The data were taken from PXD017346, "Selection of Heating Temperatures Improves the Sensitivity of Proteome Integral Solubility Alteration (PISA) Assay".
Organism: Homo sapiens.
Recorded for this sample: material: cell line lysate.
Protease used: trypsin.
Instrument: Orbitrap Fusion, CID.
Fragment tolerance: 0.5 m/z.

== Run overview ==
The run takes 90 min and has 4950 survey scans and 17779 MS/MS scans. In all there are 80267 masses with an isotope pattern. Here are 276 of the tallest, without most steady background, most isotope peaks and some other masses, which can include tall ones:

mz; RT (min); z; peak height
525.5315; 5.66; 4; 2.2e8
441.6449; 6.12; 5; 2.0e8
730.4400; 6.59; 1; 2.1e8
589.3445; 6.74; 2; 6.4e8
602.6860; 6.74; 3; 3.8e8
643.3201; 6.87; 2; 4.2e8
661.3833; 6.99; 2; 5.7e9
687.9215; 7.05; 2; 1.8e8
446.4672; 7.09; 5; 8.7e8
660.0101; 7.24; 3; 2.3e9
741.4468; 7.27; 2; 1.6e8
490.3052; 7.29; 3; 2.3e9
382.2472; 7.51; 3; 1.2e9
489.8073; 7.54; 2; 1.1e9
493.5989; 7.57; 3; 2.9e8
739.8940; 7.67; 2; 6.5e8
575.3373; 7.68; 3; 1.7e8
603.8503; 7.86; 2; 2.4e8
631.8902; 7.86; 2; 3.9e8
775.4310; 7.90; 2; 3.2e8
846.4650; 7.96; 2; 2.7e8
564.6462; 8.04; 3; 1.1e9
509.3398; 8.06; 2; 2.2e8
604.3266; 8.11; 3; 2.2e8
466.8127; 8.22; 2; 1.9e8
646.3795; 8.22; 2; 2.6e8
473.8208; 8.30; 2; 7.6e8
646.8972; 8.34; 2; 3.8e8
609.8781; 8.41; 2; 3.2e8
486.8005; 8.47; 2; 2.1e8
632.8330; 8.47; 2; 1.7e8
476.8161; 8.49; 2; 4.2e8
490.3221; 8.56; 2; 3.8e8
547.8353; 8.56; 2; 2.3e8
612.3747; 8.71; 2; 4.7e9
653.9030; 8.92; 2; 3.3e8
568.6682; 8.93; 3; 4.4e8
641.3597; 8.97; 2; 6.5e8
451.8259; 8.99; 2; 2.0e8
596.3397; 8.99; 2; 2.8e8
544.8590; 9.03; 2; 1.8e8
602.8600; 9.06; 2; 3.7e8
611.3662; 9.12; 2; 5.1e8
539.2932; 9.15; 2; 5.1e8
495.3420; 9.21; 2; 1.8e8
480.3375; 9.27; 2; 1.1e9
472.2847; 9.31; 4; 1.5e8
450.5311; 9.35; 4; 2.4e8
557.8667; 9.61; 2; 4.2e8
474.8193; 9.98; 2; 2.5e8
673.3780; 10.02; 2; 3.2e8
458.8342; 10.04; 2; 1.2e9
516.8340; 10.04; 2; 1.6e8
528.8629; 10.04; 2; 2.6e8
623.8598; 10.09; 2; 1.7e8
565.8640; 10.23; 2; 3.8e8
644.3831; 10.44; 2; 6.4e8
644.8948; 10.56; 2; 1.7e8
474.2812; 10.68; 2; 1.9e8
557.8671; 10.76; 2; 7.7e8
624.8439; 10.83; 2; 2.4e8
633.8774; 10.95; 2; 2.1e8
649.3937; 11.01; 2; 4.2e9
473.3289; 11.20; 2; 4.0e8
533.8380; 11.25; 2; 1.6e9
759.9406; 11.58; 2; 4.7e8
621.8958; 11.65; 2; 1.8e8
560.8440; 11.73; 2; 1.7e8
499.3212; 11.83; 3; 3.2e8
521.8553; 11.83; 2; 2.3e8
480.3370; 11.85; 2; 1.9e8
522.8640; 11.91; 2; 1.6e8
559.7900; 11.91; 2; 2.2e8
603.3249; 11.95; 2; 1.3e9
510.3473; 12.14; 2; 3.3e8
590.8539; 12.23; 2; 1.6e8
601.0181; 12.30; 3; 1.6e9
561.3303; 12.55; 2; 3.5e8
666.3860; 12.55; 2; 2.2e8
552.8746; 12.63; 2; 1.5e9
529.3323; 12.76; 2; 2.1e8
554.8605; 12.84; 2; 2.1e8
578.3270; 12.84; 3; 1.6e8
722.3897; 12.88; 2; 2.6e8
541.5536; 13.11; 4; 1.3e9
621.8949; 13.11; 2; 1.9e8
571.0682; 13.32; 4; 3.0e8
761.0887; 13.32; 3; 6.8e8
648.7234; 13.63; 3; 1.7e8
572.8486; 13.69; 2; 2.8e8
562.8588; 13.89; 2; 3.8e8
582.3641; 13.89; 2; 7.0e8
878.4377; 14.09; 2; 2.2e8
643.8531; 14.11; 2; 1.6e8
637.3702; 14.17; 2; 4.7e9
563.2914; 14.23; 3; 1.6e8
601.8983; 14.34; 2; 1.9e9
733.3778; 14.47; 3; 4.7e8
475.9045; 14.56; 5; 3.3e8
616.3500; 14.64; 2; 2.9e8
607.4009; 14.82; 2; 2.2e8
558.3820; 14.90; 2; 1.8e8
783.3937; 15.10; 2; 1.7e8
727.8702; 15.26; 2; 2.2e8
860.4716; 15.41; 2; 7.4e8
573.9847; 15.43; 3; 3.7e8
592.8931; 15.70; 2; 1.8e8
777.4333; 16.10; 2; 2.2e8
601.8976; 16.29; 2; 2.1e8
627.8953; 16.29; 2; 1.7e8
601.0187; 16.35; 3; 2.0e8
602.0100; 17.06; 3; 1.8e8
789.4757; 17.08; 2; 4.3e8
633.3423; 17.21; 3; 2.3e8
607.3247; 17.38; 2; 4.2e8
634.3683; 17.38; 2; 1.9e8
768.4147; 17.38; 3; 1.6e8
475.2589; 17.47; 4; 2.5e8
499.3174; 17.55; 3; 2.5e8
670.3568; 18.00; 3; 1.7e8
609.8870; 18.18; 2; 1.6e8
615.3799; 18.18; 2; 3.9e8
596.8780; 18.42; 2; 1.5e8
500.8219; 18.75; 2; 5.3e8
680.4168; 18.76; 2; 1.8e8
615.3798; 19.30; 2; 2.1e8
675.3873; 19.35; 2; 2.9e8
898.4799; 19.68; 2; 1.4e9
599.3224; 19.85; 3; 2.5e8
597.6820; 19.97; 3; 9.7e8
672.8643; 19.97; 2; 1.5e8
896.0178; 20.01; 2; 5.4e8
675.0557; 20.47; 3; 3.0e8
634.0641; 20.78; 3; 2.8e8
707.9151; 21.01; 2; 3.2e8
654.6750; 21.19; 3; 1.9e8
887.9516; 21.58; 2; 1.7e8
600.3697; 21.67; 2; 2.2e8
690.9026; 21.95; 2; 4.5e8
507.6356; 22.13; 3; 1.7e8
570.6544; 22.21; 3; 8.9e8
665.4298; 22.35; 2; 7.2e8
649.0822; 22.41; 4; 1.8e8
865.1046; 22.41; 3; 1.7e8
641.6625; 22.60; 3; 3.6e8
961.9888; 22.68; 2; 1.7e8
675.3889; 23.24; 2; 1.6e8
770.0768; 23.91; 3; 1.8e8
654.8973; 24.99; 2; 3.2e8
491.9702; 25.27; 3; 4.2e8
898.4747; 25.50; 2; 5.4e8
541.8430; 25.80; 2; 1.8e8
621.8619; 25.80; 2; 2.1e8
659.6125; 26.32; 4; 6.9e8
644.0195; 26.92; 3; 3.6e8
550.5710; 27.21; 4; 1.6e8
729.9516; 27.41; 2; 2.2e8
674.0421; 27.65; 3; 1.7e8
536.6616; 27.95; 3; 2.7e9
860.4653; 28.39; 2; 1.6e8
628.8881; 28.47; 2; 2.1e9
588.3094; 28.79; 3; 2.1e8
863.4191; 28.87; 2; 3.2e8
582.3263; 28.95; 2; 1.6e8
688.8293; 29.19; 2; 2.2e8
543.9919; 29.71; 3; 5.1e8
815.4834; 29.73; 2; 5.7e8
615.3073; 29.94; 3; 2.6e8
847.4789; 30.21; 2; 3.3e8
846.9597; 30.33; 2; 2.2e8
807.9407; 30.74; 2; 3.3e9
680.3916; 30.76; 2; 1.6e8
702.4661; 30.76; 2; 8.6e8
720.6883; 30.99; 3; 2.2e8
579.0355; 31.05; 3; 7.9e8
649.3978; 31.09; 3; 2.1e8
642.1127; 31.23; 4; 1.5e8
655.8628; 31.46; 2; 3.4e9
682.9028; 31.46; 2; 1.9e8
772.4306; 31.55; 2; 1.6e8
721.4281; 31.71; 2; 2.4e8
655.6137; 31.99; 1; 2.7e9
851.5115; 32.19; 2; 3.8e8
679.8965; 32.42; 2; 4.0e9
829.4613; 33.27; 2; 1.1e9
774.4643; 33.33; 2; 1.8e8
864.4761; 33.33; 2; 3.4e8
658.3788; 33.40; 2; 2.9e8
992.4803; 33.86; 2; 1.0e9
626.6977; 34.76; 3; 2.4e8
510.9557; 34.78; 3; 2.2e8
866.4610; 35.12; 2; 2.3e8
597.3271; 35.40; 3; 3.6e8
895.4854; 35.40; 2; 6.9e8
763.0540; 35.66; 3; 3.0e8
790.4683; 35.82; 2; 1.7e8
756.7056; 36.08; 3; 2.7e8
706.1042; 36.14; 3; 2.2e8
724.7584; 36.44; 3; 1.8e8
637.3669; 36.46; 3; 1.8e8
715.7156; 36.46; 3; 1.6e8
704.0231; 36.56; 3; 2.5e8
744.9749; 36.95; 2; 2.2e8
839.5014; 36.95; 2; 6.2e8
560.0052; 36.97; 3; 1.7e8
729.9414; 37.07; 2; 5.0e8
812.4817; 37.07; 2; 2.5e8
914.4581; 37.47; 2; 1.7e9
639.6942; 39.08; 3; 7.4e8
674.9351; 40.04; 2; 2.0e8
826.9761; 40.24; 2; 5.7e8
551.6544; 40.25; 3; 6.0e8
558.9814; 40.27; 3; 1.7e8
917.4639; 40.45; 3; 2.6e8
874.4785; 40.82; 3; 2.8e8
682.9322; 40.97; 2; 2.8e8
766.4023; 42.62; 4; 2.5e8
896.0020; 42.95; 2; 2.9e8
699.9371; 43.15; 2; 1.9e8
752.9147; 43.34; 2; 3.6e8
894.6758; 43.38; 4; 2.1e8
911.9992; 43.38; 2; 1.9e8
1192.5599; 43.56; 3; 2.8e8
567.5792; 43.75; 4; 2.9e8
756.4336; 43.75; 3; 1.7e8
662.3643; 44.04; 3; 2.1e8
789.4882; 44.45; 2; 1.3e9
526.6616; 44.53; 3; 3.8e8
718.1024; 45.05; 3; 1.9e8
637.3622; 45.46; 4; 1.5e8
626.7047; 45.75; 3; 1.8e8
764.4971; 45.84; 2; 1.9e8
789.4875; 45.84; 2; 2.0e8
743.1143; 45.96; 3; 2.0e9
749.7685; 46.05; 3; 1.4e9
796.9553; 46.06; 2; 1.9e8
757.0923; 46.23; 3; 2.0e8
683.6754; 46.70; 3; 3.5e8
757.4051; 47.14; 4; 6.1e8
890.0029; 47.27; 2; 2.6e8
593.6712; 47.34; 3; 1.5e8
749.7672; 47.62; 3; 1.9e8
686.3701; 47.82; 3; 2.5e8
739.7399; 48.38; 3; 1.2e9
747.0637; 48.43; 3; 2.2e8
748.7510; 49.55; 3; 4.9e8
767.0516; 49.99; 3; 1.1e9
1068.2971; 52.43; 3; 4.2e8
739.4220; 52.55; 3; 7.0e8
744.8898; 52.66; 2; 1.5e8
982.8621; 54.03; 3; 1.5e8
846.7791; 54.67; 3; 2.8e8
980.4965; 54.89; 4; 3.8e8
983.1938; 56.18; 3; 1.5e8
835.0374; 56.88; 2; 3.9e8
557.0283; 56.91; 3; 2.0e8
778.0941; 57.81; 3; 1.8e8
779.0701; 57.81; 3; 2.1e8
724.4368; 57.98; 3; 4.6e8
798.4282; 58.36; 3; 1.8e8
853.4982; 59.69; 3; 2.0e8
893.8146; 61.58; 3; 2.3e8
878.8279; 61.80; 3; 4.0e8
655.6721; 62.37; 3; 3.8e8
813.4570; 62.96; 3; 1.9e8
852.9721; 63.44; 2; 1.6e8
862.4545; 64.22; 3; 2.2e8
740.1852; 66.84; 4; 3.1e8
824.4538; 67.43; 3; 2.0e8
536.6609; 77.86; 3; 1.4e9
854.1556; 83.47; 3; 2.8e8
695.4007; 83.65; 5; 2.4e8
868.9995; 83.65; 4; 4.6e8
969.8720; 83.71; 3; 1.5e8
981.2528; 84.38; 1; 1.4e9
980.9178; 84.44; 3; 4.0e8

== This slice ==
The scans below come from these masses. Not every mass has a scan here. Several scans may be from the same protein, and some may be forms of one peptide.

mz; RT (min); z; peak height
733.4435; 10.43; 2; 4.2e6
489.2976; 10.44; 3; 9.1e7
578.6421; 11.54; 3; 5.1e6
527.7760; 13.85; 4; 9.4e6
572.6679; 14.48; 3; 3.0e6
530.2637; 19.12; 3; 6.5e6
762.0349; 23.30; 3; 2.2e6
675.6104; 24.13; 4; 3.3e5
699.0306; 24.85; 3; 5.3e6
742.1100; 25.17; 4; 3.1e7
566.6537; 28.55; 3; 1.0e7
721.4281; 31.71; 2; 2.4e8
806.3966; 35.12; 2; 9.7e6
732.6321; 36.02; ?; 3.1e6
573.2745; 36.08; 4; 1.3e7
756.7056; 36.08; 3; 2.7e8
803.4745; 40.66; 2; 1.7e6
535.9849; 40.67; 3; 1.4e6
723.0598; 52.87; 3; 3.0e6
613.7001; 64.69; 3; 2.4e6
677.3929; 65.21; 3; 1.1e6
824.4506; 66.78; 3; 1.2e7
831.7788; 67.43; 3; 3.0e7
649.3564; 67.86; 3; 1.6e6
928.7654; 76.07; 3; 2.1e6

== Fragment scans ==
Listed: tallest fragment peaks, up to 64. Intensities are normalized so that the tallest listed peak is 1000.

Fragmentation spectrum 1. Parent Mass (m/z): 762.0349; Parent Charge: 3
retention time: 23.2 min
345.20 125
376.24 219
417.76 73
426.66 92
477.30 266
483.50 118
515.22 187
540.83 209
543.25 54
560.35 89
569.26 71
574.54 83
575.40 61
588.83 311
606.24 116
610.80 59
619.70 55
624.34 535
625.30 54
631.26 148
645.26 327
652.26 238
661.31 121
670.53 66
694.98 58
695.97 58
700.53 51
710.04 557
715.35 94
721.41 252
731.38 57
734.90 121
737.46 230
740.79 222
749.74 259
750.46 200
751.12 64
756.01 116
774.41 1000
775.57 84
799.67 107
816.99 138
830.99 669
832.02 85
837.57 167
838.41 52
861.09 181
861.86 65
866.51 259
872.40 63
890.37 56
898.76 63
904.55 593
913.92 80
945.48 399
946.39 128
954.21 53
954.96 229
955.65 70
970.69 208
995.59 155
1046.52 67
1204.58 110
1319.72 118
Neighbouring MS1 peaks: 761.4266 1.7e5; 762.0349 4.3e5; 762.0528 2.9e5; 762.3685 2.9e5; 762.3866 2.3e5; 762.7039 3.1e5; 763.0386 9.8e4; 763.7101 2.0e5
Peaks accounted for: {"376.24": "y1 +K(+229.16)", "477.30": "y2 +T", "624.34": "y3 +M(+15.99)", "737.46": "y4 +I", "866.51": "y5 +E", "995.59": "y6 +E", "515.22": "b6²⁺", "588.83": "b7²⁺ +F", "645.26": "b8²⁺ +L", "710.04": "b9²⁺ +E", "774.41": "b10²⁺ +E", "830.99": "b11²⁺ +I", "904.55": "b12²⁺ +M(+15.99)", "756.01": "precursor-H2O³⁺", "625.30": "y3 M+1"}
Peptide: (+229.16)-EEEHDC(+57.02)FLEEIM(+15.99)TK(+229.16)
How sure: high, 99%
Other possibilities: none close
Protein: Inosine-5'-monophosphate dehydrogenase 2 (IMPDH2, P12268)

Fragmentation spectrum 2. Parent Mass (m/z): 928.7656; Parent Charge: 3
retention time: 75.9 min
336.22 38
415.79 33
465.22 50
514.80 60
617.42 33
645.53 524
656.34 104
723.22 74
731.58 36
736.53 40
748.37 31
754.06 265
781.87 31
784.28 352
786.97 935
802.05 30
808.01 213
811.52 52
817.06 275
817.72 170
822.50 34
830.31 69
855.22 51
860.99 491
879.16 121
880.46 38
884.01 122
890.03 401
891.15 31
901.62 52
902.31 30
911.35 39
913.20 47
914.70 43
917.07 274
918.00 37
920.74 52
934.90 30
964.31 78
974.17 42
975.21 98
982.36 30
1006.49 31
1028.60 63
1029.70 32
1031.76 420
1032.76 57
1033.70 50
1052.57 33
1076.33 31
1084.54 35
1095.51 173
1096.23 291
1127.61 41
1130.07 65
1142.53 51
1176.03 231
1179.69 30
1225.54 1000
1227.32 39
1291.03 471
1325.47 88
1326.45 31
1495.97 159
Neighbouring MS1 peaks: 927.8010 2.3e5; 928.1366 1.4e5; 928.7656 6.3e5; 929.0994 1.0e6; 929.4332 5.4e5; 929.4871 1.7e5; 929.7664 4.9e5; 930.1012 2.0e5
Peaks accounted for: {"336.22": "y3 +MSV", "723.22": "y6 +QC(+57.02)V", "830.31": "b6", "1028.60": "b8 +VV", "1142.53": "b9 +N", "975.21": "b15²⁺", "1031.76": "b16²⁺ +I", "1095.51": "b17²⁺ +Q", "1176.03": "b18²⁺ +C(+57.02)", "1225.54": "b19²⁺ +V", "1291.03": "b20²⁺ +M", "1325.47": "b21-H2O²⁺", "617.42": "a4", "645.53": "b4 or b10²⁺", "1029.70": "b8 M+1"}
Peptide: (+229.16)-DTAQQGVVNFPYDDFIQC(+57.02)VMSV plus a sodium ion in place of a proton (+21.982 Da), site not determined
How sure: low, 40%
Other possibilities: none of these (low, 60%)
Protein: Sorcin (SRI, P30626), if the peptide is right

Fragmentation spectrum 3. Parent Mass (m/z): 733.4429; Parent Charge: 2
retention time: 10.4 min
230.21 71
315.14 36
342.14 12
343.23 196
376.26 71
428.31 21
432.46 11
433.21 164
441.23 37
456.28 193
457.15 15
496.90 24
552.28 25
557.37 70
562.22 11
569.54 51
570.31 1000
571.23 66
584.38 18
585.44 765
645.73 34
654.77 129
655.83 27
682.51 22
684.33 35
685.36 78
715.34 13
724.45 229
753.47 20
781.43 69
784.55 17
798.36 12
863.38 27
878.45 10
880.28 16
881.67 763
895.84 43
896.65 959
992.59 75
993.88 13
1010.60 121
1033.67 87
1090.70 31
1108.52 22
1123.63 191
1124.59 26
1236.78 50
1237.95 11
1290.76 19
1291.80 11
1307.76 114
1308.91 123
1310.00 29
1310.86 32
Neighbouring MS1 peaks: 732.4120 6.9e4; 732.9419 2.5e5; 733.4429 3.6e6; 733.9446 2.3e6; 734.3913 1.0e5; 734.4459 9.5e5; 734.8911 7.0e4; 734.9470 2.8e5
Peaks accounted for: {"376.26": "y1 +K(+229.16)", "433.21": "y2 +G", "570.31": "y3 +H", "685.36": "y4 +D", "881.67": "y6 +PV", "441.23": "y6²⁺", "1010.60": "y7 +E", "1123.63": "y8 +L", "343.23": "b1 +(+229.16)-L", "456.28": "b2 +L", "585.44": "b3 +E", "682.51": "b4 +P", "781.43": "b5 +V", "896.65": "b6 +D", "1033.67": "b7 +H", "1090.70": "b8 +G", "552.28": "y3-H2O", "863.38": "y6-H2O", "992.59": "y7-H2O", "496.90": "y7-H2O²⁺", "315.14": "a1", "428.31": "a2", "557.37": "a3", "753.47": "a5", "724.45": "precursor-H2O²⁺", "457.15": "b2 M+1", "571.23": "y3 M+1", "1124.59": "y8 M+1"}
Peptide: (+229.16)-LLEPVDHGK(+229.16)
How sure: high, 99%
Other possibilities: none close
Protein: Probable ATP-dependent RNA helicase DDX46 (DDX46, Q7L014)

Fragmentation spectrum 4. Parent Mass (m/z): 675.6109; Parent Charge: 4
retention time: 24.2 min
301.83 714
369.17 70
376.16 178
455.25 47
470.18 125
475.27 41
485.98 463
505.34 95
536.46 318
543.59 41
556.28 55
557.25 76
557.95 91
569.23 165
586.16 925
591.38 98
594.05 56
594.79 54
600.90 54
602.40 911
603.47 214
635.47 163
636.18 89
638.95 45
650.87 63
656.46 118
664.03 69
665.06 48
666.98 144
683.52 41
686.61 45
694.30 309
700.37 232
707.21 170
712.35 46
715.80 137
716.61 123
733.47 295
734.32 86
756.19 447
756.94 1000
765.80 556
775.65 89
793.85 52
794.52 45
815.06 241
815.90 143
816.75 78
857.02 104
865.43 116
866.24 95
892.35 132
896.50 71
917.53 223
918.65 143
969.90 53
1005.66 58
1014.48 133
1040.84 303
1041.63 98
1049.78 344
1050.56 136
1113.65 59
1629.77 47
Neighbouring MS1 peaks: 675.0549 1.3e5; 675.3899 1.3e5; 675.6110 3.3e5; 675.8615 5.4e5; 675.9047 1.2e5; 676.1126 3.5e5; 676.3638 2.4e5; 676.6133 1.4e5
Peaks accounted for: {"376.16": "y1 +K(+229.16)", "505.34": "y2 +E", "602.40": "y3 +P", "301.83": "y3²⁺", "485.98": "y7²⁺", "536.46": "y8²⁺ +T", "586.16": "y9²⁺ +V", "635.47": "y10²⁺ +V", "793.85": "y13²⁺ +SET", "892.35": "y15²⁺ +PV", "733.47": "b5", "917.53": "b7 +PS", "1014.48": "b8 +P", "1113.65": "b9 +V", "600.90": "b10²⁺ +S", "715.80": "b12²⁺ +ET", "765.80": "b13²⁺ +V", "815.06": "b14²⁺ +V", "865.43": "b15²⁺ +T", "1049.78": "b19²⁺", "707.21": "b12-H2O²⁺", "1040.84": "b19-H2O²⁺", "656.46": "y4-NH3 or b11-H2O²⁺", "603.47": "y3 M+1", "734.32": "b5 M+1", "918.65": "b7 M+1"}
Peptide: (+229.16)-YGPGEPSPVSETVVTPEAAPEK(+229.16)
How sure: high, 99%
Other possibilities: none close
Protein: Neural cell adhesion molecule L1 (L1CAM, P32004)

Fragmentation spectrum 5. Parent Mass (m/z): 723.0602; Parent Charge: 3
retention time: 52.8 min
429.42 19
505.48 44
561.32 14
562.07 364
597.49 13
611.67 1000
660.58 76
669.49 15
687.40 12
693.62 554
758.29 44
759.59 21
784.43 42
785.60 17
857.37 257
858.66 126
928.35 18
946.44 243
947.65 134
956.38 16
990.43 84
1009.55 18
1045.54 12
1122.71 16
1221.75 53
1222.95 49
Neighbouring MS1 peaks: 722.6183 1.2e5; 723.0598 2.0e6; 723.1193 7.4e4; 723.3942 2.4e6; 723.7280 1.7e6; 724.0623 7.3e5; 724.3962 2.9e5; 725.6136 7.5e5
Peaks accounted for: {"946.44": "y11", "1045.54": "y12 +V", "669.49": "b4", "784.43": "b5 +D", "1009.55": "b7 +PQ", "505.48": "b7²⁺", "1122.71": "b8 +L", "562.07": "b8²⁺", "1221.75": "b9 +V", "611.67": "b9²⁺", "990.43": "b18²⁺", "785.60": "b5 M+1", "1222.95": "b9 M+1"}
Peptide: (+229.16)-NVLLDPQLVPGGGASEMAVA
How sure: fairly high, 90%
Other possibilities: none close
Protein: T-complex protein 1 subunit gamma (CCT3, P49368)

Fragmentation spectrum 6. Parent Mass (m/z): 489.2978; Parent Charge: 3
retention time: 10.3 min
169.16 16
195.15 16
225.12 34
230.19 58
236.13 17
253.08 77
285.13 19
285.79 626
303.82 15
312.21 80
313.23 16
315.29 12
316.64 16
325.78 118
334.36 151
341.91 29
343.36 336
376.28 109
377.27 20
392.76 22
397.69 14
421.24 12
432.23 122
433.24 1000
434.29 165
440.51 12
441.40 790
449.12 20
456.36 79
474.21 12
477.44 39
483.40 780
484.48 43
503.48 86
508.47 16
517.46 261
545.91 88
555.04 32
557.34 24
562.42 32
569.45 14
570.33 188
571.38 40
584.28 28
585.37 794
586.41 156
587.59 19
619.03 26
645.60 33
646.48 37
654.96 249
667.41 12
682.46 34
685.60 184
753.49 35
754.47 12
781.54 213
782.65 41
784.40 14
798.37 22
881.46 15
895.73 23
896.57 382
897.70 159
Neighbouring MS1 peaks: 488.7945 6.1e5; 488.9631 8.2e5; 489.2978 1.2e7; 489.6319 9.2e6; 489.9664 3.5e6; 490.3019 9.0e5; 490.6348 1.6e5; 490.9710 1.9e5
Same neutral mass as scan 3, at another charge and at about the same time. Shared peaks include that scan's b3, b4, b5, b6, y1, y2, y3 and y6²⁺.
Peaks accounted for: {"376.28": "y1 +K(+229.16)", "433.24": "y2 +G", "570.33": "y3 +H", "285.79": "y3²⁺", "392.76": "y5²⁺ +VD", "441.40": "y6²⁺ +P", "562.42": "y8²⁺ +LE", "456.36": "b2 +(+229.16)-LL", "585.37": "b3 +E", "682.46": "b4 +P", "341.91": "b4²⁺", "781.54": "b5 +V", "896.57": "b6 +D", "517.46": "b7²⁺ +H", "545.91": "b8²⁺ +G", "334.36": "y4-H2O²⁺", "432.23": "y6-H2O²⁺", "557.34": "a3", "343.36": "y4²⁺ or b1", "483.40": "precursor-H2O³⁺", "377.27": "y1 M+1", "434.29": "y2 M+1", "571.38": "y3 M+1", "586.41": "b3 M+1", "782.65": "b5 M+1", "897.70": "b6 M+1"}
Peptide: (+229.16)-LLEPVDHGK(+229.16)
How sure: high, 99%
Other possibilities: none close
Protein: Probable ATP-dependent RNA helicase DDX46 (DDX46, Q7L014)

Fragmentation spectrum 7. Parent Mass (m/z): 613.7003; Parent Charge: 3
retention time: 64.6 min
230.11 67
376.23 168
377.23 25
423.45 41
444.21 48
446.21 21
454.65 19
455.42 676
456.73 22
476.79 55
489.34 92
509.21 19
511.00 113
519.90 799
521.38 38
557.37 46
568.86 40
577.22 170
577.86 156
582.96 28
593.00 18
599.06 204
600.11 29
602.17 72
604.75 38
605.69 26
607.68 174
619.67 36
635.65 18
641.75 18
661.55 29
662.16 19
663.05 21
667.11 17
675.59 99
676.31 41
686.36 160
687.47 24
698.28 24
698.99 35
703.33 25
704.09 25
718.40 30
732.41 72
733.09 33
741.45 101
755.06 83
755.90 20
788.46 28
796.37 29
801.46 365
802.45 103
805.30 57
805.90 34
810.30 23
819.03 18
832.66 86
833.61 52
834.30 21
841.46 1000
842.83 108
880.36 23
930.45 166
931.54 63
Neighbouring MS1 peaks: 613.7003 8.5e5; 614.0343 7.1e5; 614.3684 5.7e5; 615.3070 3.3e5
Peaks accounted for: none
Peptide: unidentified

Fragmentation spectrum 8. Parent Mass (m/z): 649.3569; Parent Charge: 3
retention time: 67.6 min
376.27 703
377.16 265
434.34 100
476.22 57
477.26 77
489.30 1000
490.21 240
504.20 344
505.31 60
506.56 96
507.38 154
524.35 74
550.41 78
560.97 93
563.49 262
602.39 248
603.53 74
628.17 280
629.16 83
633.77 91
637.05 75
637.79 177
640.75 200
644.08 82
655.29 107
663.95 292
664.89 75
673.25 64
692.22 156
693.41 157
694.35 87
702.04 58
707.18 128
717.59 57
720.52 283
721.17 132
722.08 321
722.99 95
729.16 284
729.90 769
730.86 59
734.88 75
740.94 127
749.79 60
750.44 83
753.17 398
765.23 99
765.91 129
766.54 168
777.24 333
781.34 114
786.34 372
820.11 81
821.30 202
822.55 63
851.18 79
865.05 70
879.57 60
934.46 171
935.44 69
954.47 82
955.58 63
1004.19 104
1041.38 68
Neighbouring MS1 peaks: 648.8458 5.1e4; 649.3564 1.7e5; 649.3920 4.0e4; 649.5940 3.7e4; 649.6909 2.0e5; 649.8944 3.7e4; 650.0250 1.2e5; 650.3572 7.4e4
Peaks accounted for: {"376.27": "y1 +K(+229.16)", "489.30": "y2 +I", "602.39": "y3 +I", "563.49": "y8²⁺", "628.17": "y9²⁺ +E", "693.41": "y10²⁺ +M", "722.08": "y11²⁺ +G", "765.91": "y12²⁺ +S", "504.20": "b4", "692.22": "b6 +GM", "821.30": "b7 +E", "934.46": "b8 +I", "786.34": "b14²⁺", "663.95": "b12-H2O²⁺", "720.52": "b13-H2O²⁺", "476.22": "a4", "490.21": "y2 M+1", "505.31": "b4 M+1", "603.53": "y3 M+1", "935.44": "b8 M+1"}
Peptide: (+42.01)-MDQSGMEIPVTLIIK(+229.16)
How sure: high, 99%
Other possibilities: none close
Protein: Homocysteine-responsive endoplasmic reticulum-resident ubiquitin-like domain member 2 protein (HERPUD2, Q9BSE4)

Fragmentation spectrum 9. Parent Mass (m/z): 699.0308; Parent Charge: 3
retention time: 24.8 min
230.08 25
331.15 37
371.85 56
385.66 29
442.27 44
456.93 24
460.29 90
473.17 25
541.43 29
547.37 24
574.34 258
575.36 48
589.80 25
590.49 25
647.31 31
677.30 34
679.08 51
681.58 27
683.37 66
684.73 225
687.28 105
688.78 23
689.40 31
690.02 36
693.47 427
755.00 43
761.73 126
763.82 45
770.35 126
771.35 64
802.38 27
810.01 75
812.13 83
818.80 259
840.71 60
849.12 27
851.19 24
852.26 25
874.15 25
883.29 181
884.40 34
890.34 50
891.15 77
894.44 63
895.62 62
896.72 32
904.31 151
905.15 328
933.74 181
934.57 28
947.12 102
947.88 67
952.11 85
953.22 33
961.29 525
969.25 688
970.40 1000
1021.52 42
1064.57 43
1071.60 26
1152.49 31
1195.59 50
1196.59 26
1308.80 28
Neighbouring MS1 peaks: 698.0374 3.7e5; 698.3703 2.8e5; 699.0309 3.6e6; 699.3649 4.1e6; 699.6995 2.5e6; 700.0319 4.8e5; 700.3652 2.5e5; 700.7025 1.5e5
Peaks accounted for: none
Peptide: no confident match

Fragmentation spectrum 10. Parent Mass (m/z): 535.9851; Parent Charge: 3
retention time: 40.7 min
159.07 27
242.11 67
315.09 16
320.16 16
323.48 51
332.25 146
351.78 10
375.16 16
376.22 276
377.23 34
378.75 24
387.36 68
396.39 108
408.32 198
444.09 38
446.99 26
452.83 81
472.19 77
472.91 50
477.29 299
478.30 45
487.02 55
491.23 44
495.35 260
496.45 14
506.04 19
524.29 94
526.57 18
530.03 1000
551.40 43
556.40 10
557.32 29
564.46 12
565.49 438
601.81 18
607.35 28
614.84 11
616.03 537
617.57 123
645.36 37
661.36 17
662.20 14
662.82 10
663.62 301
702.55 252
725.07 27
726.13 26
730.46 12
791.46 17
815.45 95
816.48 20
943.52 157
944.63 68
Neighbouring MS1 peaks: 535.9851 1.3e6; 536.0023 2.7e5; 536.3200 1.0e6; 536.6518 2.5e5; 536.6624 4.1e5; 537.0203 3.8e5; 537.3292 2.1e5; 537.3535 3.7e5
Peaks accounted for: {"376.22": "y1 +K(+229.16)", "477.29": "y2 +T", "663.62": "y3 +W", "332.25": "y3²⁺", "791.46": "y4 +Q", "396.39": "y4²⁺", "452.83": "y5²⁺ +L", "377.23": "b1 +(+229.16)-F", "702.55": "b4 +EPV", "815.45": "b5 +L", "408.32": "b5²⁺", "943.52": "b6 +Q", "472.19": "b6²⁺", "565.49": "b7²⁺ +W", "616.03": "b8²⁺ +T", "645.36": "y3-H2O", "387.36": "y4-H2O²⁺", "530.03": "precursor-H2O³⁺", "159.07": "Imm-W", "816.48": "b5 M+1", "944.63": "b6 M+1"}
Peptide: (+229.16)-FEPVLQWTK(+229.16)
How sure: high, 99%
Other possibilities: none close
Protein: MHC class II regulatory factor RFX1 (RFX1, P22670)

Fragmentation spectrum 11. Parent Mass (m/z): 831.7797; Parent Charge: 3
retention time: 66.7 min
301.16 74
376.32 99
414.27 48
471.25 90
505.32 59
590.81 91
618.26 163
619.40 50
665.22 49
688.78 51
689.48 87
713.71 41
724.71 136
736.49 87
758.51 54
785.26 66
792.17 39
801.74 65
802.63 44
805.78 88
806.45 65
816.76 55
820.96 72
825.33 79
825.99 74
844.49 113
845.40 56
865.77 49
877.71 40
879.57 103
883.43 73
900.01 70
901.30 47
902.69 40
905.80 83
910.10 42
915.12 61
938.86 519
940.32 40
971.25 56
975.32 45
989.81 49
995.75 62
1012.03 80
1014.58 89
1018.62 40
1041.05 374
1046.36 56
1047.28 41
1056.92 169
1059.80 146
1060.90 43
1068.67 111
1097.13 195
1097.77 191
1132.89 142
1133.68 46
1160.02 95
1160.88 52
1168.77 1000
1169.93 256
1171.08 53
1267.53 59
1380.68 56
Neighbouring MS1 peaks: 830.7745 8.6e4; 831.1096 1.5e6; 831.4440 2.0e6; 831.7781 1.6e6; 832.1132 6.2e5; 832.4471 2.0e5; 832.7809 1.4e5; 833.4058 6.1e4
Peaks accounted for: none
Peptide: unknown

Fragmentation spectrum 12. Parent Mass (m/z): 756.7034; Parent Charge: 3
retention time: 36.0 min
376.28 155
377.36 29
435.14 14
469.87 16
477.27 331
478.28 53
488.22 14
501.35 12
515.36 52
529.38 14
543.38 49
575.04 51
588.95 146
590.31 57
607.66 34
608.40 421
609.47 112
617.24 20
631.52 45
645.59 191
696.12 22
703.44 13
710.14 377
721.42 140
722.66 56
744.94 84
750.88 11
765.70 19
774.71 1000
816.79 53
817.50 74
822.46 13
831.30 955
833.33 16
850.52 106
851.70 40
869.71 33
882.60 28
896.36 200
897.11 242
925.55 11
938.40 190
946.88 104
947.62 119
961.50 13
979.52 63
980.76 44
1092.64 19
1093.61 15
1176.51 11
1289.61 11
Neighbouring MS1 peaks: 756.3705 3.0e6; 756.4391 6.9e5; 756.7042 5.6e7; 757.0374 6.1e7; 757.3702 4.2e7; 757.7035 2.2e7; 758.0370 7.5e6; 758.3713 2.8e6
Relative to scan 1, the neutral mass is about 15.99 Da lighter. The peaks in common include scan 1's b6²⁺, b7²⁺, b8²⁺, b9²⁺, b10²⁺, b11²⁺, y1 and y2. Shifted by that mass, divided by the ion's charge: that scan's b12²⁺ to 896.36, y3 to 608.40, y4 to 721.42, y5 to 850.52, y6 to 979.52.
Peaks accounted for: {"376.28": "y1 +K(+229.16)", "477.27": "y2 +T", "608.40": "y3 +M", "721.42": "y4 +I", "850.52": "y5 +E", "979.52": "y6 +E", "1092.64": "y7 +L", "488.22": "b2 +(+229.16)-EE", "515.36": "b6²⁺", "1176.51": "b7 +F", "588.95": "b7²⁺", "1289.61": "b8 +L", "645.59": "b8²⁺", "710.14": "b9²⁺ +E", "774.71": "b10²⁺ +E", "831.30": "b11²⁺ +I", "896.36": "b12²⁺ +M", "946.88": "b13²⁺ +T", "590.31": "y3-H2O", "817.50": "y11-H2O²⁺", "938.40": "b13-H2O²⁺ or b13-NH3²⁺", "377.36": "y1 M+1", "478.28": "y2 M+1", "609.47": "y3 M+1", "851.70": "y5 M+1", "1093.61": "y7 M+1"}
Peptide: (+229.16)-EEEHDC(+57.02)FLEEIMTK(+229.16)
How sure: high, 99%
Other possibilities: none close
Protein: Inosine-5'-monophosphate dehydrogenase 2 (IMPDH2, P12268)

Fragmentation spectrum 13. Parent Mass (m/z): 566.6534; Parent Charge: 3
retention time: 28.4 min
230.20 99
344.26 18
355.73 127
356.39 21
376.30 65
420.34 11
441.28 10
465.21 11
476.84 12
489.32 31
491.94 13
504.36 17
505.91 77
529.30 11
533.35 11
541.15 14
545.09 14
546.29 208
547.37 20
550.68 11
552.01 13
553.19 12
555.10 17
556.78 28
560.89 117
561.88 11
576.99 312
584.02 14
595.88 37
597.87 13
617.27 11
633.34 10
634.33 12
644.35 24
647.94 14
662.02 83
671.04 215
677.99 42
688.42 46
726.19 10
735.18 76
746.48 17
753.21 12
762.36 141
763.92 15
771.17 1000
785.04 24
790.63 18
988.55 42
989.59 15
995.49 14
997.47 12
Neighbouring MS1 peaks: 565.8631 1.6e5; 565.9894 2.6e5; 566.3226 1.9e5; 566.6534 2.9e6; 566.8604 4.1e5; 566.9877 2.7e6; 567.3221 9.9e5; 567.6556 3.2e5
Peaks accounted for: {"376.30": "y1 +K(+229.16)", "688.42": "y4 +AIQ", "576.99": "y8²⁺", "677.99": "y10²⁺ +SD", "546.29": "b3 +(+229.16)-NSD", "505.91": "b7²⁺", "662.02": "b10²⁺ +AIQ", "560.89": "precursor-H2O³⁺", "547.37": "b3 M+1"}
Peptide: (+229.16)-NSDSILEAIQK(+229.16), carrying a sodium ion in place of a proton (+21.982 Da) at an undetermined site
How sure: fairly high, 90%
Other possibilities: none close
Protein: NADH dehydrogenase [ubiquinone] flavoprotein 2, mitochondrial (NDUFV2, P19404)

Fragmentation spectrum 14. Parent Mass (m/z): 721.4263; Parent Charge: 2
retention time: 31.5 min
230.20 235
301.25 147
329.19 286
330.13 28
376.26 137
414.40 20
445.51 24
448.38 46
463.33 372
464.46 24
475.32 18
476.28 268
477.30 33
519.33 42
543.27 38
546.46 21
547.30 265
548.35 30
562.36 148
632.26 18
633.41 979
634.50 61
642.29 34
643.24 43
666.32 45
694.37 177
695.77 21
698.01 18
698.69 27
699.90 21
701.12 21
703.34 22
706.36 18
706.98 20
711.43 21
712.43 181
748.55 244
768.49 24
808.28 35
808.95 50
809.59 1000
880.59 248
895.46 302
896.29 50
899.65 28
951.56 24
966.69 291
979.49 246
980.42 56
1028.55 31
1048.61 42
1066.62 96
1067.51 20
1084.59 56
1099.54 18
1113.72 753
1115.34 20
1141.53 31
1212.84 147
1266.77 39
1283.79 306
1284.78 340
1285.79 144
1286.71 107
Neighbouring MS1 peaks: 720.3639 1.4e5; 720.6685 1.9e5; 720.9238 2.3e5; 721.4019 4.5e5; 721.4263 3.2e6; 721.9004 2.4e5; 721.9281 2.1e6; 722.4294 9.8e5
Peaks accounted for: {"376.26": "y1 +K(+229.16)", "463.33": "y2 +S", "562.36": "y3 +V", "633.41": "y4 +A", "748.55": "y5 +D", "895.46": "y6 +F", "966.69": "y7 +A", "1113.72": "y8 +F", "329.19": "b1 +(+229.16)-V", "476.28": "b2 +F", "547.30": "b3 +A", "694.37": "b4 +F", "809.59": "b5 +D", "880.59": "b6 +A", "979.49": "b7 +V", "1066.62": "b8 +S", "1048.61": "b8-H2O", "301.25": "a1", "519.33": "a3", "666.32": "a4", "951.56": "a7", "712.43": "precursor-H2O²⁺", "464.46": "y2 M+1", "477.30": "b2 M+1", "548.35": "b3 M+1", "634.50": "y4 M+1", "896.29": "y6 M+1", "980.42": "b7 M+1", "1067.51": "b8 M+1"}
Peptide: (+229.16)-VFAFDAVSK(+229.16)
How sure: high, 99%
Other possibilities: none close
Protein: Probable E3 ubiquitin-protein ligase IRF2BPL (IRF2BPL, Q9H1B7)

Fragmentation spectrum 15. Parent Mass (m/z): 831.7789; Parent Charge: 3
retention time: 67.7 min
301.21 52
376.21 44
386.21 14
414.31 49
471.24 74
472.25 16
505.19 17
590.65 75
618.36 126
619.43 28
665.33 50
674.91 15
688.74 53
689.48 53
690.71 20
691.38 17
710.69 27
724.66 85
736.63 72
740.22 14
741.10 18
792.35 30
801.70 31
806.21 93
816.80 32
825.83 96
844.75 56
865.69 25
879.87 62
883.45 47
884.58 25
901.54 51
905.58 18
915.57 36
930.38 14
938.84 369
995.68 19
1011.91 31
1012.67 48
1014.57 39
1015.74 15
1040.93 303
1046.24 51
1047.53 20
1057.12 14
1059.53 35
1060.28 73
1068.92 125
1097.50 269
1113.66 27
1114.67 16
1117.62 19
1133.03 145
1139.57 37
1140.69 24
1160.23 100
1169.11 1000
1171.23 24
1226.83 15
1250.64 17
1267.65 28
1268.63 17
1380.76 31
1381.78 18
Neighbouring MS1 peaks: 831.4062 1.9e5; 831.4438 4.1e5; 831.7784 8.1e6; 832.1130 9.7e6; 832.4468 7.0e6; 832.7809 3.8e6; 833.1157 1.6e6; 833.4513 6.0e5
Peaks accounted for: none
Peptide: no peptide assigned

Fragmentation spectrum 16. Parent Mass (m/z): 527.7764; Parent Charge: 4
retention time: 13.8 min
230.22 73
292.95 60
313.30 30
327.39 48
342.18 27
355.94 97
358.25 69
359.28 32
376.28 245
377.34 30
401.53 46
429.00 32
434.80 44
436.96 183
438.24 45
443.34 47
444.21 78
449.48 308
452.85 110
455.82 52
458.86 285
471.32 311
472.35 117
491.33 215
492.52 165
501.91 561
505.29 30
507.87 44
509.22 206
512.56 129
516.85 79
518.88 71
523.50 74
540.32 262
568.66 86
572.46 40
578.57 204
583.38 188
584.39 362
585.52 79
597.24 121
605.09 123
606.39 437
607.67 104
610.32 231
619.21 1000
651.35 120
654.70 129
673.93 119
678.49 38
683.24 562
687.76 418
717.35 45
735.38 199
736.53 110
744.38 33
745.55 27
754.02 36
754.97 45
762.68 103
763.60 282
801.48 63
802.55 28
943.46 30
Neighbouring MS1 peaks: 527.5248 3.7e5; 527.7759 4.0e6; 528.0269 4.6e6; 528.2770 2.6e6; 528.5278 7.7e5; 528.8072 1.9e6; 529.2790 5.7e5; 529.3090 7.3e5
Peaks accounted for: none
Peptide: unknown

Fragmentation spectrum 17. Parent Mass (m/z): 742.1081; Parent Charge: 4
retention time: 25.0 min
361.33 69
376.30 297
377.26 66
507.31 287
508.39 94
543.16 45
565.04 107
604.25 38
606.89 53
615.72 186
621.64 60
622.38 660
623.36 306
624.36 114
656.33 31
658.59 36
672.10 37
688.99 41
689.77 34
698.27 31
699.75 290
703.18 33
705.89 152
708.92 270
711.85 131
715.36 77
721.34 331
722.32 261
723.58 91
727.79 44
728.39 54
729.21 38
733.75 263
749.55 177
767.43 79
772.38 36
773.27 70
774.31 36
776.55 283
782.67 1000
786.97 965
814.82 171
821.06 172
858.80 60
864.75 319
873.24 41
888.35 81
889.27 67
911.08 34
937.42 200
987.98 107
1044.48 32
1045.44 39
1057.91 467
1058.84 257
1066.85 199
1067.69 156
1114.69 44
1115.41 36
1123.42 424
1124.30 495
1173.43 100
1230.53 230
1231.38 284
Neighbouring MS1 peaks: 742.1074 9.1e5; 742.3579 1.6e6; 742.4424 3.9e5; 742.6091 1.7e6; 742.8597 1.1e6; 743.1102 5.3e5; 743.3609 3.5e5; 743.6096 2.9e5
Peaks accounted for: {"376.30": "y1 +K(+229.16)", "507.31": "y2 +M", "622.38": "y3 +D", "721.34": "y4 +V", "361.33": "y4²⁺", "1230.53": "b8", "615.72": "b8²⁺", "708.92": "b9²⁺ +W", "786.97": "b11²⁺ +GV", "1066.85": "b17²⁺", "1123.42": "b18²⁺ +L", "604.25": "y3-H2O", "1057.91": "b17-H2O²⁺ or b17-NH3²⁺", "377.26": "y1 M+1", "508.39": "y2 M+1", "623.36": "y3 M+1"}
Peptide: (+229.16)-HTQEN(+0.98)C(+57.02)ETWGVNGETGTLVDMK(+229.16)
How sure: medium, 65%
Other possibilities: (+229.16)-HTQ(+0.98)ENC(+57.02)ETWGVNGETGTLVDMK(+229.16) (very low, 20%); none of these (very low, 15%)
The peaks do not settle the modification site.
Protein: T-complex protein 1 subunit gamma (CCT3, P49368)

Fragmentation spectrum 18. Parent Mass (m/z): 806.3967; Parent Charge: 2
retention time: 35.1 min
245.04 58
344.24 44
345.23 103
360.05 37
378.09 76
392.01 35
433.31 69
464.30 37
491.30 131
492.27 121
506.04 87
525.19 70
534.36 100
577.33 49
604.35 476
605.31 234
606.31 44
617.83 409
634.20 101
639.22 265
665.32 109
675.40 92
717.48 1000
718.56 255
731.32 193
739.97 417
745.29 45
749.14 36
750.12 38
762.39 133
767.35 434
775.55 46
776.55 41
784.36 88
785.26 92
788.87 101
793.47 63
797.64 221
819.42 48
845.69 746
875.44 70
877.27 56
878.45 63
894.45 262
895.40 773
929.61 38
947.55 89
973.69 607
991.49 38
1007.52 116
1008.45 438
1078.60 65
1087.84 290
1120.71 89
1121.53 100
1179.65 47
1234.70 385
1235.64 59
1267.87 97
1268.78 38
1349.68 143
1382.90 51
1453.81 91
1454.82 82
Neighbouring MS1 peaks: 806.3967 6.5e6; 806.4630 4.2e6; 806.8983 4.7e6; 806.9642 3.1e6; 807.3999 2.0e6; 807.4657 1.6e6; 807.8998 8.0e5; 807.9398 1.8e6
Peaks accounted for: {"378.09": "y3 +DED", "525.19": "y4 +F", "639.22": "y5 +N", "767.35": "y6 +Q", "895.40": "y7 +Q", "1008.45": "y8 +L", "1121.53": "y9 +L", "344.24": "b1 +(+229.16)-N", "491.30": "b2 +F", "604.35": "b3 +L", "717.48": "b4 +L", "845.69": "b5 +Q", "973.69": "b6 +Q", "1234.70": "b8 +NF", "1349.68": "b9 +D", "245.04": "y2-H2O", "360.05": "y3-H2O", "877.27": "y7-H2O", "878.45": "y7-NH3", "991.49": "y8-NH3", "797.64": "precursor-H2O²⁺", "605.31": "b3 M+1", "718.56": "b4 M+1", "1235.64": "b8 M+1"}
Peptide: (+229.16)-NFLLQQNFDED
How sure: high, 99%
Other possibilities: none close
Protein: UV excision repair protein RAD23 homolog B (RAD23B, P54727)

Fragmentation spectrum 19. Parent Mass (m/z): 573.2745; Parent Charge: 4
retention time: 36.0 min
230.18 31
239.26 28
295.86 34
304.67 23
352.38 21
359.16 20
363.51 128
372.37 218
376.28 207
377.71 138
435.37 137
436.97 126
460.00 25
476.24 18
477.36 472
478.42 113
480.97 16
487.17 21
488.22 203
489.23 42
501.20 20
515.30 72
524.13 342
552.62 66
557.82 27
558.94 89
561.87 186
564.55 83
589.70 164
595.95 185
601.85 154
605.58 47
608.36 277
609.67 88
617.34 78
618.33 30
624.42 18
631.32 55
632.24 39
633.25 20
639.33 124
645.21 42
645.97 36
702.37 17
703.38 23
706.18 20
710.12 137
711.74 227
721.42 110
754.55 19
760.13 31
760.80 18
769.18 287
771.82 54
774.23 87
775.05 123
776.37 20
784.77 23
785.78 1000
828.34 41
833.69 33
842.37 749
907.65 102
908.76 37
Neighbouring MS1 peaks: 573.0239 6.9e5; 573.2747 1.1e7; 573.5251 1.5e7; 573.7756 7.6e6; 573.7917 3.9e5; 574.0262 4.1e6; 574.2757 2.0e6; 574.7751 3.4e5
Against scan 12, this peptide measures about 21.98 Da heavier. Recurring here: that scan's b2, b6²⁺, b9²⁺, y1, y2, y3 and y4. Moved by the same mass, divided by the ion's charge: that scan's b10²⁺ to 785.78, b12²⁺ to 907.65.
Peaks accounted for: {"376.28": "y1 +K(+229.16)", "477.36": "y2 +T", "239.26": "y2²⁺", "608.36": "y3 +M", "304.67": "y3²⁺", "721.42": "y4 +I", "436.97": "y5²⁺ +E(+21.98)", "557.82": "y7²⁺ +LE", "631.32": "y8²⁺ +F", "711.74": "y9²⁺ +C(+57.02)", "769.18": "y10²⁺ +D", "558.94": "y11³⁺ +H", "601.85": "y12³⁺ +E", "359.16": "b1 +(+229.16)-E", "488.22": "b2 +E", "617.34": "b3 +E", "377.71": "b4²⁺ +H", "435.37": "b5²⁺ +D", "515.30": "b6²⁺ +C(+57.02)", "710.12": "b9²⁺ +FLE", "785.78": "b10²⁺ +E(+21.98)", "907.65": "b12²⁺ +IM", "478.42": "y2 M+1", "489.23": "b2 M+1", "618.33": "b3 M+1"}
Peptide: (+229.16)-EEEHDC(+57.02)FLEEIMTK(+229.16) plus a sodium ion in place of a proton (+21.982 Da), site not determined
How sure: fairly high, 90%
Other possibilities: none close
Protein: Inosine-5'-monophosphate dehydrogenase 2 (IMPDH2, P12268)

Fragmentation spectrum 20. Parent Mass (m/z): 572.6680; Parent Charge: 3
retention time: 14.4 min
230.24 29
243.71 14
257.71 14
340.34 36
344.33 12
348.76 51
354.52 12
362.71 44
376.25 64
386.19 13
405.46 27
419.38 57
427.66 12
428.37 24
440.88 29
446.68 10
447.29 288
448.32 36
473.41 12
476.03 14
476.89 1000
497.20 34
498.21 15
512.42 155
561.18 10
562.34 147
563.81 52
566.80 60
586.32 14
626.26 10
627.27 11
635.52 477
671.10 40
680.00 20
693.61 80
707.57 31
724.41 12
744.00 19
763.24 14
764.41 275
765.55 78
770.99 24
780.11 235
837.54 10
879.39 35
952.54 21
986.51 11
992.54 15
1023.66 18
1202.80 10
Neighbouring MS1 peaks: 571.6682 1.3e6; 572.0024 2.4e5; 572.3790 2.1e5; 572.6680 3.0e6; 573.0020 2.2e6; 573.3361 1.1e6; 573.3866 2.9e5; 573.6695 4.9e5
Peaks accounted for: {"376.25": "y1 +K(+229.16)", "447.29": "y2 +A", "562.34": "y3 +D", "764.41": "y5 +AM", "879.39": "y6 +D", "992.54": "y7 +L", "362.71": "b4²⁺", "837.54": "b5 +L", "419.38": "b5²⁺", "952.54": "b6 +D", "476.89": "b6²⁺", "512.42": "b7²⁺ +A", "635.52": "b9²⁺ +MD", "671.10": "b10²⁺ +A", "566.80": "precursor-H2O³⁺", "448.32": "y2 M+1", "765.55": "y5 M+1"}
Peptide: (+229.16)-RQPILDAMDAK(+229.16)
How sure: high, 99%
Other possibilities: none close
Protein: Serine/threonine-protein kinase 3 (STK3, Q13188)

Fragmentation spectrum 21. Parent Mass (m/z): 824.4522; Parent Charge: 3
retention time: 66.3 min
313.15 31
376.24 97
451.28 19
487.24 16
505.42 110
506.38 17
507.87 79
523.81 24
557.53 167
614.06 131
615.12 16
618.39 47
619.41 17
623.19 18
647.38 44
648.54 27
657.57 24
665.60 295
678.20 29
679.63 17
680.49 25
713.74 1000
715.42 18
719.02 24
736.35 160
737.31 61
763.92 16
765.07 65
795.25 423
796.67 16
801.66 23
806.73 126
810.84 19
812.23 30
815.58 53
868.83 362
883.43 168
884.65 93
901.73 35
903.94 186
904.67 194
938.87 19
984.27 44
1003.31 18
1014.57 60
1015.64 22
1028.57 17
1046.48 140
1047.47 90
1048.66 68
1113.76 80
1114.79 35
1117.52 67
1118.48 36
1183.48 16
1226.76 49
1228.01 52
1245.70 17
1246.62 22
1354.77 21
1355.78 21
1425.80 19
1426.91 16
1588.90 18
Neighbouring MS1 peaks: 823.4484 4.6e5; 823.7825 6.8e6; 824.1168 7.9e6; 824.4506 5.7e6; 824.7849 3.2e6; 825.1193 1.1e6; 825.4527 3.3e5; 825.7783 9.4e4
Peaks accounted for: {"376.24": "y1 +K(+229.16)", "505.42": "y2 +E", "736.35": "y4 +AC(+57.02)", "883.43": "y5 +F", "1046.48": "y6 +Y", "523.81": "y6²⁺", "1117.52": "y7 +A", "618.39": "b4", "715.42": "b5 +P", "1014.57": "b8 +EGL", "1113.76": "b9 +V", "557.53": "b9²⁺", "1226.76": "b10 +I", "614.06": "b10²⁺", "1354.77": "b11 +Q", "1425.80": "b12 +A", "713.74": "b12²⁺", "1588.90": "b13 +Y", "795.25": "b13²⁺", "868.83": "b14²⁺ +F", "903.94": "b15²⁺ +A", "984.27": "b16²⁺ +C(+57.02)", "647.38": "y3-H2O", "506.38": "y2 M+1", "619.41": "b4 M+1", "737.31": "y4 M+1", "1015.64": "b8 M+1", "1047.47": "y6 M+1", "1114.79": "b9 M+1", "1118.48": "y7 M+1", "1355.78": "b11 M+1", "1426.91": "b12 M+1"}
Peptide: (+229.16)-ALGFPEGLVIQAYFAC(+57.02)EK(+229.16)
How sure: high, 99%
Other possibilities: none close
Protein: UV excision repair protein RAD23 homolog B (RAD23B, P54727)

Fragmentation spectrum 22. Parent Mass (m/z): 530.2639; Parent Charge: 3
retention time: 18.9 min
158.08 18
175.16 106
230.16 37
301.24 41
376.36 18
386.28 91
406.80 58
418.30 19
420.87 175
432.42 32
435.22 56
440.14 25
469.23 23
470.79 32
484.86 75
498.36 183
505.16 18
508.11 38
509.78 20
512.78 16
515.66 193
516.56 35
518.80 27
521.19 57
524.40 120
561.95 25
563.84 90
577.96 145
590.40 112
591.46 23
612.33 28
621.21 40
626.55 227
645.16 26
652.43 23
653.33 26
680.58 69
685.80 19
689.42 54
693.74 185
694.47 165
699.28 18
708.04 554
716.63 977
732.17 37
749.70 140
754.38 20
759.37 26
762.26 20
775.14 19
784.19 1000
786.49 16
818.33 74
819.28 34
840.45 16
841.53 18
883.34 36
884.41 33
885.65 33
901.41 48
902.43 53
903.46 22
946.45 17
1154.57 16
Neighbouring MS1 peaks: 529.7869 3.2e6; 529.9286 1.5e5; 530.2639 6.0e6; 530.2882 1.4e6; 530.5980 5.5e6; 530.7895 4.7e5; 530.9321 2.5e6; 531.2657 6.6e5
Peaks accounted for: {"175.16": "y1 +R", "435.22": "y3 +PY", "621.21": "y4 +W", "301.24": "b1 +(+229.16)-A", "432.42": "b2 +M", "590.40": "b4 +TG", "689.42": "b5 +V", "840.45": "b6 +E(+21.98)", "420.87": "b6²⁺", "484.86": "b7²⁺ +Q", "1154.57": "b8 +W", "577.96": "b8²⁺", "626.55": "b9²⁺ +P", "708.04": "b10²⁺ +Y", "524.40": "precursor-H2O³⁺", "591.46": "b4 M+1"}
Peptide: (+229.16)-AMTGVEQWPYR with a sodium ion in place of a proton (+21.982 Da) (unlocalised)
How sure: low, 40%
Other possibilities: none of these (low, 60%)
Protein: T-complex protein 1 subunit gamma (CCT3, P49368), if the peptide is right

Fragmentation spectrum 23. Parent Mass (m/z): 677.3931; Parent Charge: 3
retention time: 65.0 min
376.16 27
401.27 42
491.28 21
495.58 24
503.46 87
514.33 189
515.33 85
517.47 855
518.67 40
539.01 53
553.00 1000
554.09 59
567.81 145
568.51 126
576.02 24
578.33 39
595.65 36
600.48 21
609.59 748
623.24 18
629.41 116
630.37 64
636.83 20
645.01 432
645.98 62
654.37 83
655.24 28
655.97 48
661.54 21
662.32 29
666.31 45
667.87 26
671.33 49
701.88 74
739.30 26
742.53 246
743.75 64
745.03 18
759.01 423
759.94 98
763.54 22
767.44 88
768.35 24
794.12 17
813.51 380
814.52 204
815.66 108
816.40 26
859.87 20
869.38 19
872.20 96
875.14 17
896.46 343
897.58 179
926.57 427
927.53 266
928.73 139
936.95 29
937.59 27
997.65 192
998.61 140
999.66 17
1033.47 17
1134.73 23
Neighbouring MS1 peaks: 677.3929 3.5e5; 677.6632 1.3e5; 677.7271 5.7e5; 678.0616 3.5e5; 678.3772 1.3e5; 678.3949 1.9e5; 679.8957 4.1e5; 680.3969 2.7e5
Peaks accounted for: {"401.27": "y3 +LIR", "514.33": "y4 +I", "629.41": "y5 +D", "742.53": "y6 +L", "813.51": "y7 +A", "926.57": "y8 +L", "997.65": "y9 +A", "1134.73": "y10 +H", "567.81": "y10²⁺", "654.37": "b4", "767.44": "b5 +I", "896.46": "b6 +E", "1033.47": "b7 +H", "517.47": "b7²⁺", "553.00": "b8²⁺ +A", "609.59": "b9²⁺ +L", "645.01": "b10²⁺ +A", "759.01": "b12²⁺ +LD", "872.20": "b14²⁺ +IL", "515.33": "y4 M+1", "630.37": "y5 M+1", "655.24": "b4 M+1", "768.35": "b5 M+1", "814.52": "y7 M+1", "897.58": "b6 M+1", "927.53": "y8 M+1", "998.61": "y9 M+1"}
Peptide: (+229.16)-GFYGIEHALALDILIR
How sure: high, 99%
Other possibilities: none close
Protein: General transcription factor IIE subunit 1 (GTF2E1, P29083)

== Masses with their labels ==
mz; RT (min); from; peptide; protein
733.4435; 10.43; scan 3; (+229.16)-LLEPVDHGK(+229.16); DDX46
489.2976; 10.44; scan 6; (+229.16)-LLEPVDHGK(+229.16); DDX46
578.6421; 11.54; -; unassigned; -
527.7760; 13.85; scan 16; unassigned; -
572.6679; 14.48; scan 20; (+229.16)-RQPILDAMDAK(+229.16); STK3
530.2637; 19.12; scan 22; (+229.16)-AMTGVEQWPYR, carrying a sodium ion in place of a proton (+21.982 Da) at an undetermined site (only a guess); CCT3, if the peptide is right
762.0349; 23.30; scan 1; (+229.16)-EEEHDC(+57.02)FLEEIM(+15.99)TK(+229.16); IMPDH2
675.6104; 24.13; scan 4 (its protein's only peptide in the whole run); (+229.16)-YGPGEPSPVSETVVTPEAAPEK(+229.16); L1CAM (rests on one peptide)
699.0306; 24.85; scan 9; unassigned; -
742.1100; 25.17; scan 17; (+229.16)-HTQEN(+0.98)C(+57.02)ETWGVNGETGTLVDMK(+229.16) (site uncertain); CCT3
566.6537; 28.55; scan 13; (+229.16)-NSDSILEAIQK(+229.16) plus a sodium ion in place of a proton (+21.982 Da), site not determined; NDUFV2
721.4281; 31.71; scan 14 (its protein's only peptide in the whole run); (+229.16)-VFAFDAVSK(+229.16); IRF2BPL (rests on one peptide)
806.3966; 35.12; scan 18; (+229.16)-NFLLQQNFDED; RAD23B
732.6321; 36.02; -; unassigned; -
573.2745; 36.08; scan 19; (+229.16)-EEEHDC(+57.02)FLEEIMTK(+229.16), carrying a sodium ion in place of a proton (+21.982 Da) at an undetermined site; IMPDH2
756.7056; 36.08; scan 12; (+229.16)-EEEHDC(+57.02)FLEEIMTK(+229.16); IMPDH2
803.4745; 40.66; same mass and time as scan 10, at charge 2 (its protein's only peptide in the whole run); (+229.16)-FEPVLQWTK(+229.16); RFX1 (rests on one peptide)
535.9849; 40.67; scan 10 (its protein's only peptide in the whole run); (+229.16)-FEPVLQWTK(+229.16); RFX1 (rests on one peptide)
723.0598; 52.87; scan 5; (+229.16)-NVLLDPQLVPGGGASEMAVA; CCT3
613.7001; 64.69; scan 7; unassigned; -
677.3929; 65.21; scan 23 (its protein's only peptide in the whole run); (+229.16)-GFYGIEHALALDILIR; GTF2E1 (rests on one peptide)
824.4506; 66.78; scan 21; (+229.16)-ALGFPEGLVIQAYFAC(+57.02)EK(+229.16); RAD23B
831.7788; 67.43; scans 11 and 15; unassigned; -
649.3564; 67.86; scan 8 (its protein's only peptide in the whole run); (+42.01)-MDQSGMEIPVTLIIK(+229.16); HERPUD2 (rests on one peptide)
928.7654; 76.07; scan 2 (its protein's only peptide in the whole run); (+229.16)-DTAQQGVVNFPYDDFIQC(+57.02)VMSV, carrying a sodium ion in place of a proton (+21.982 Da) at an undetermined site (only a guess); SRI, if the peptide is right (rests on one peptide)

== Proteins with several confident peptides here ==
- Scans 5 and 17: 2 peptides of T-complex protein 1 subunit gamma (CCT3, P49368). These scans cover residues 400-419 and 470-491 of its 545 residues. Scan 22 may belong here too.
- Scans 18 and 21: 2 peptides of UV excision repair protein RAD23 homolog B (RAD23B, P54727). These scans cover residues 375-392 and 399-409 of its 409 residues.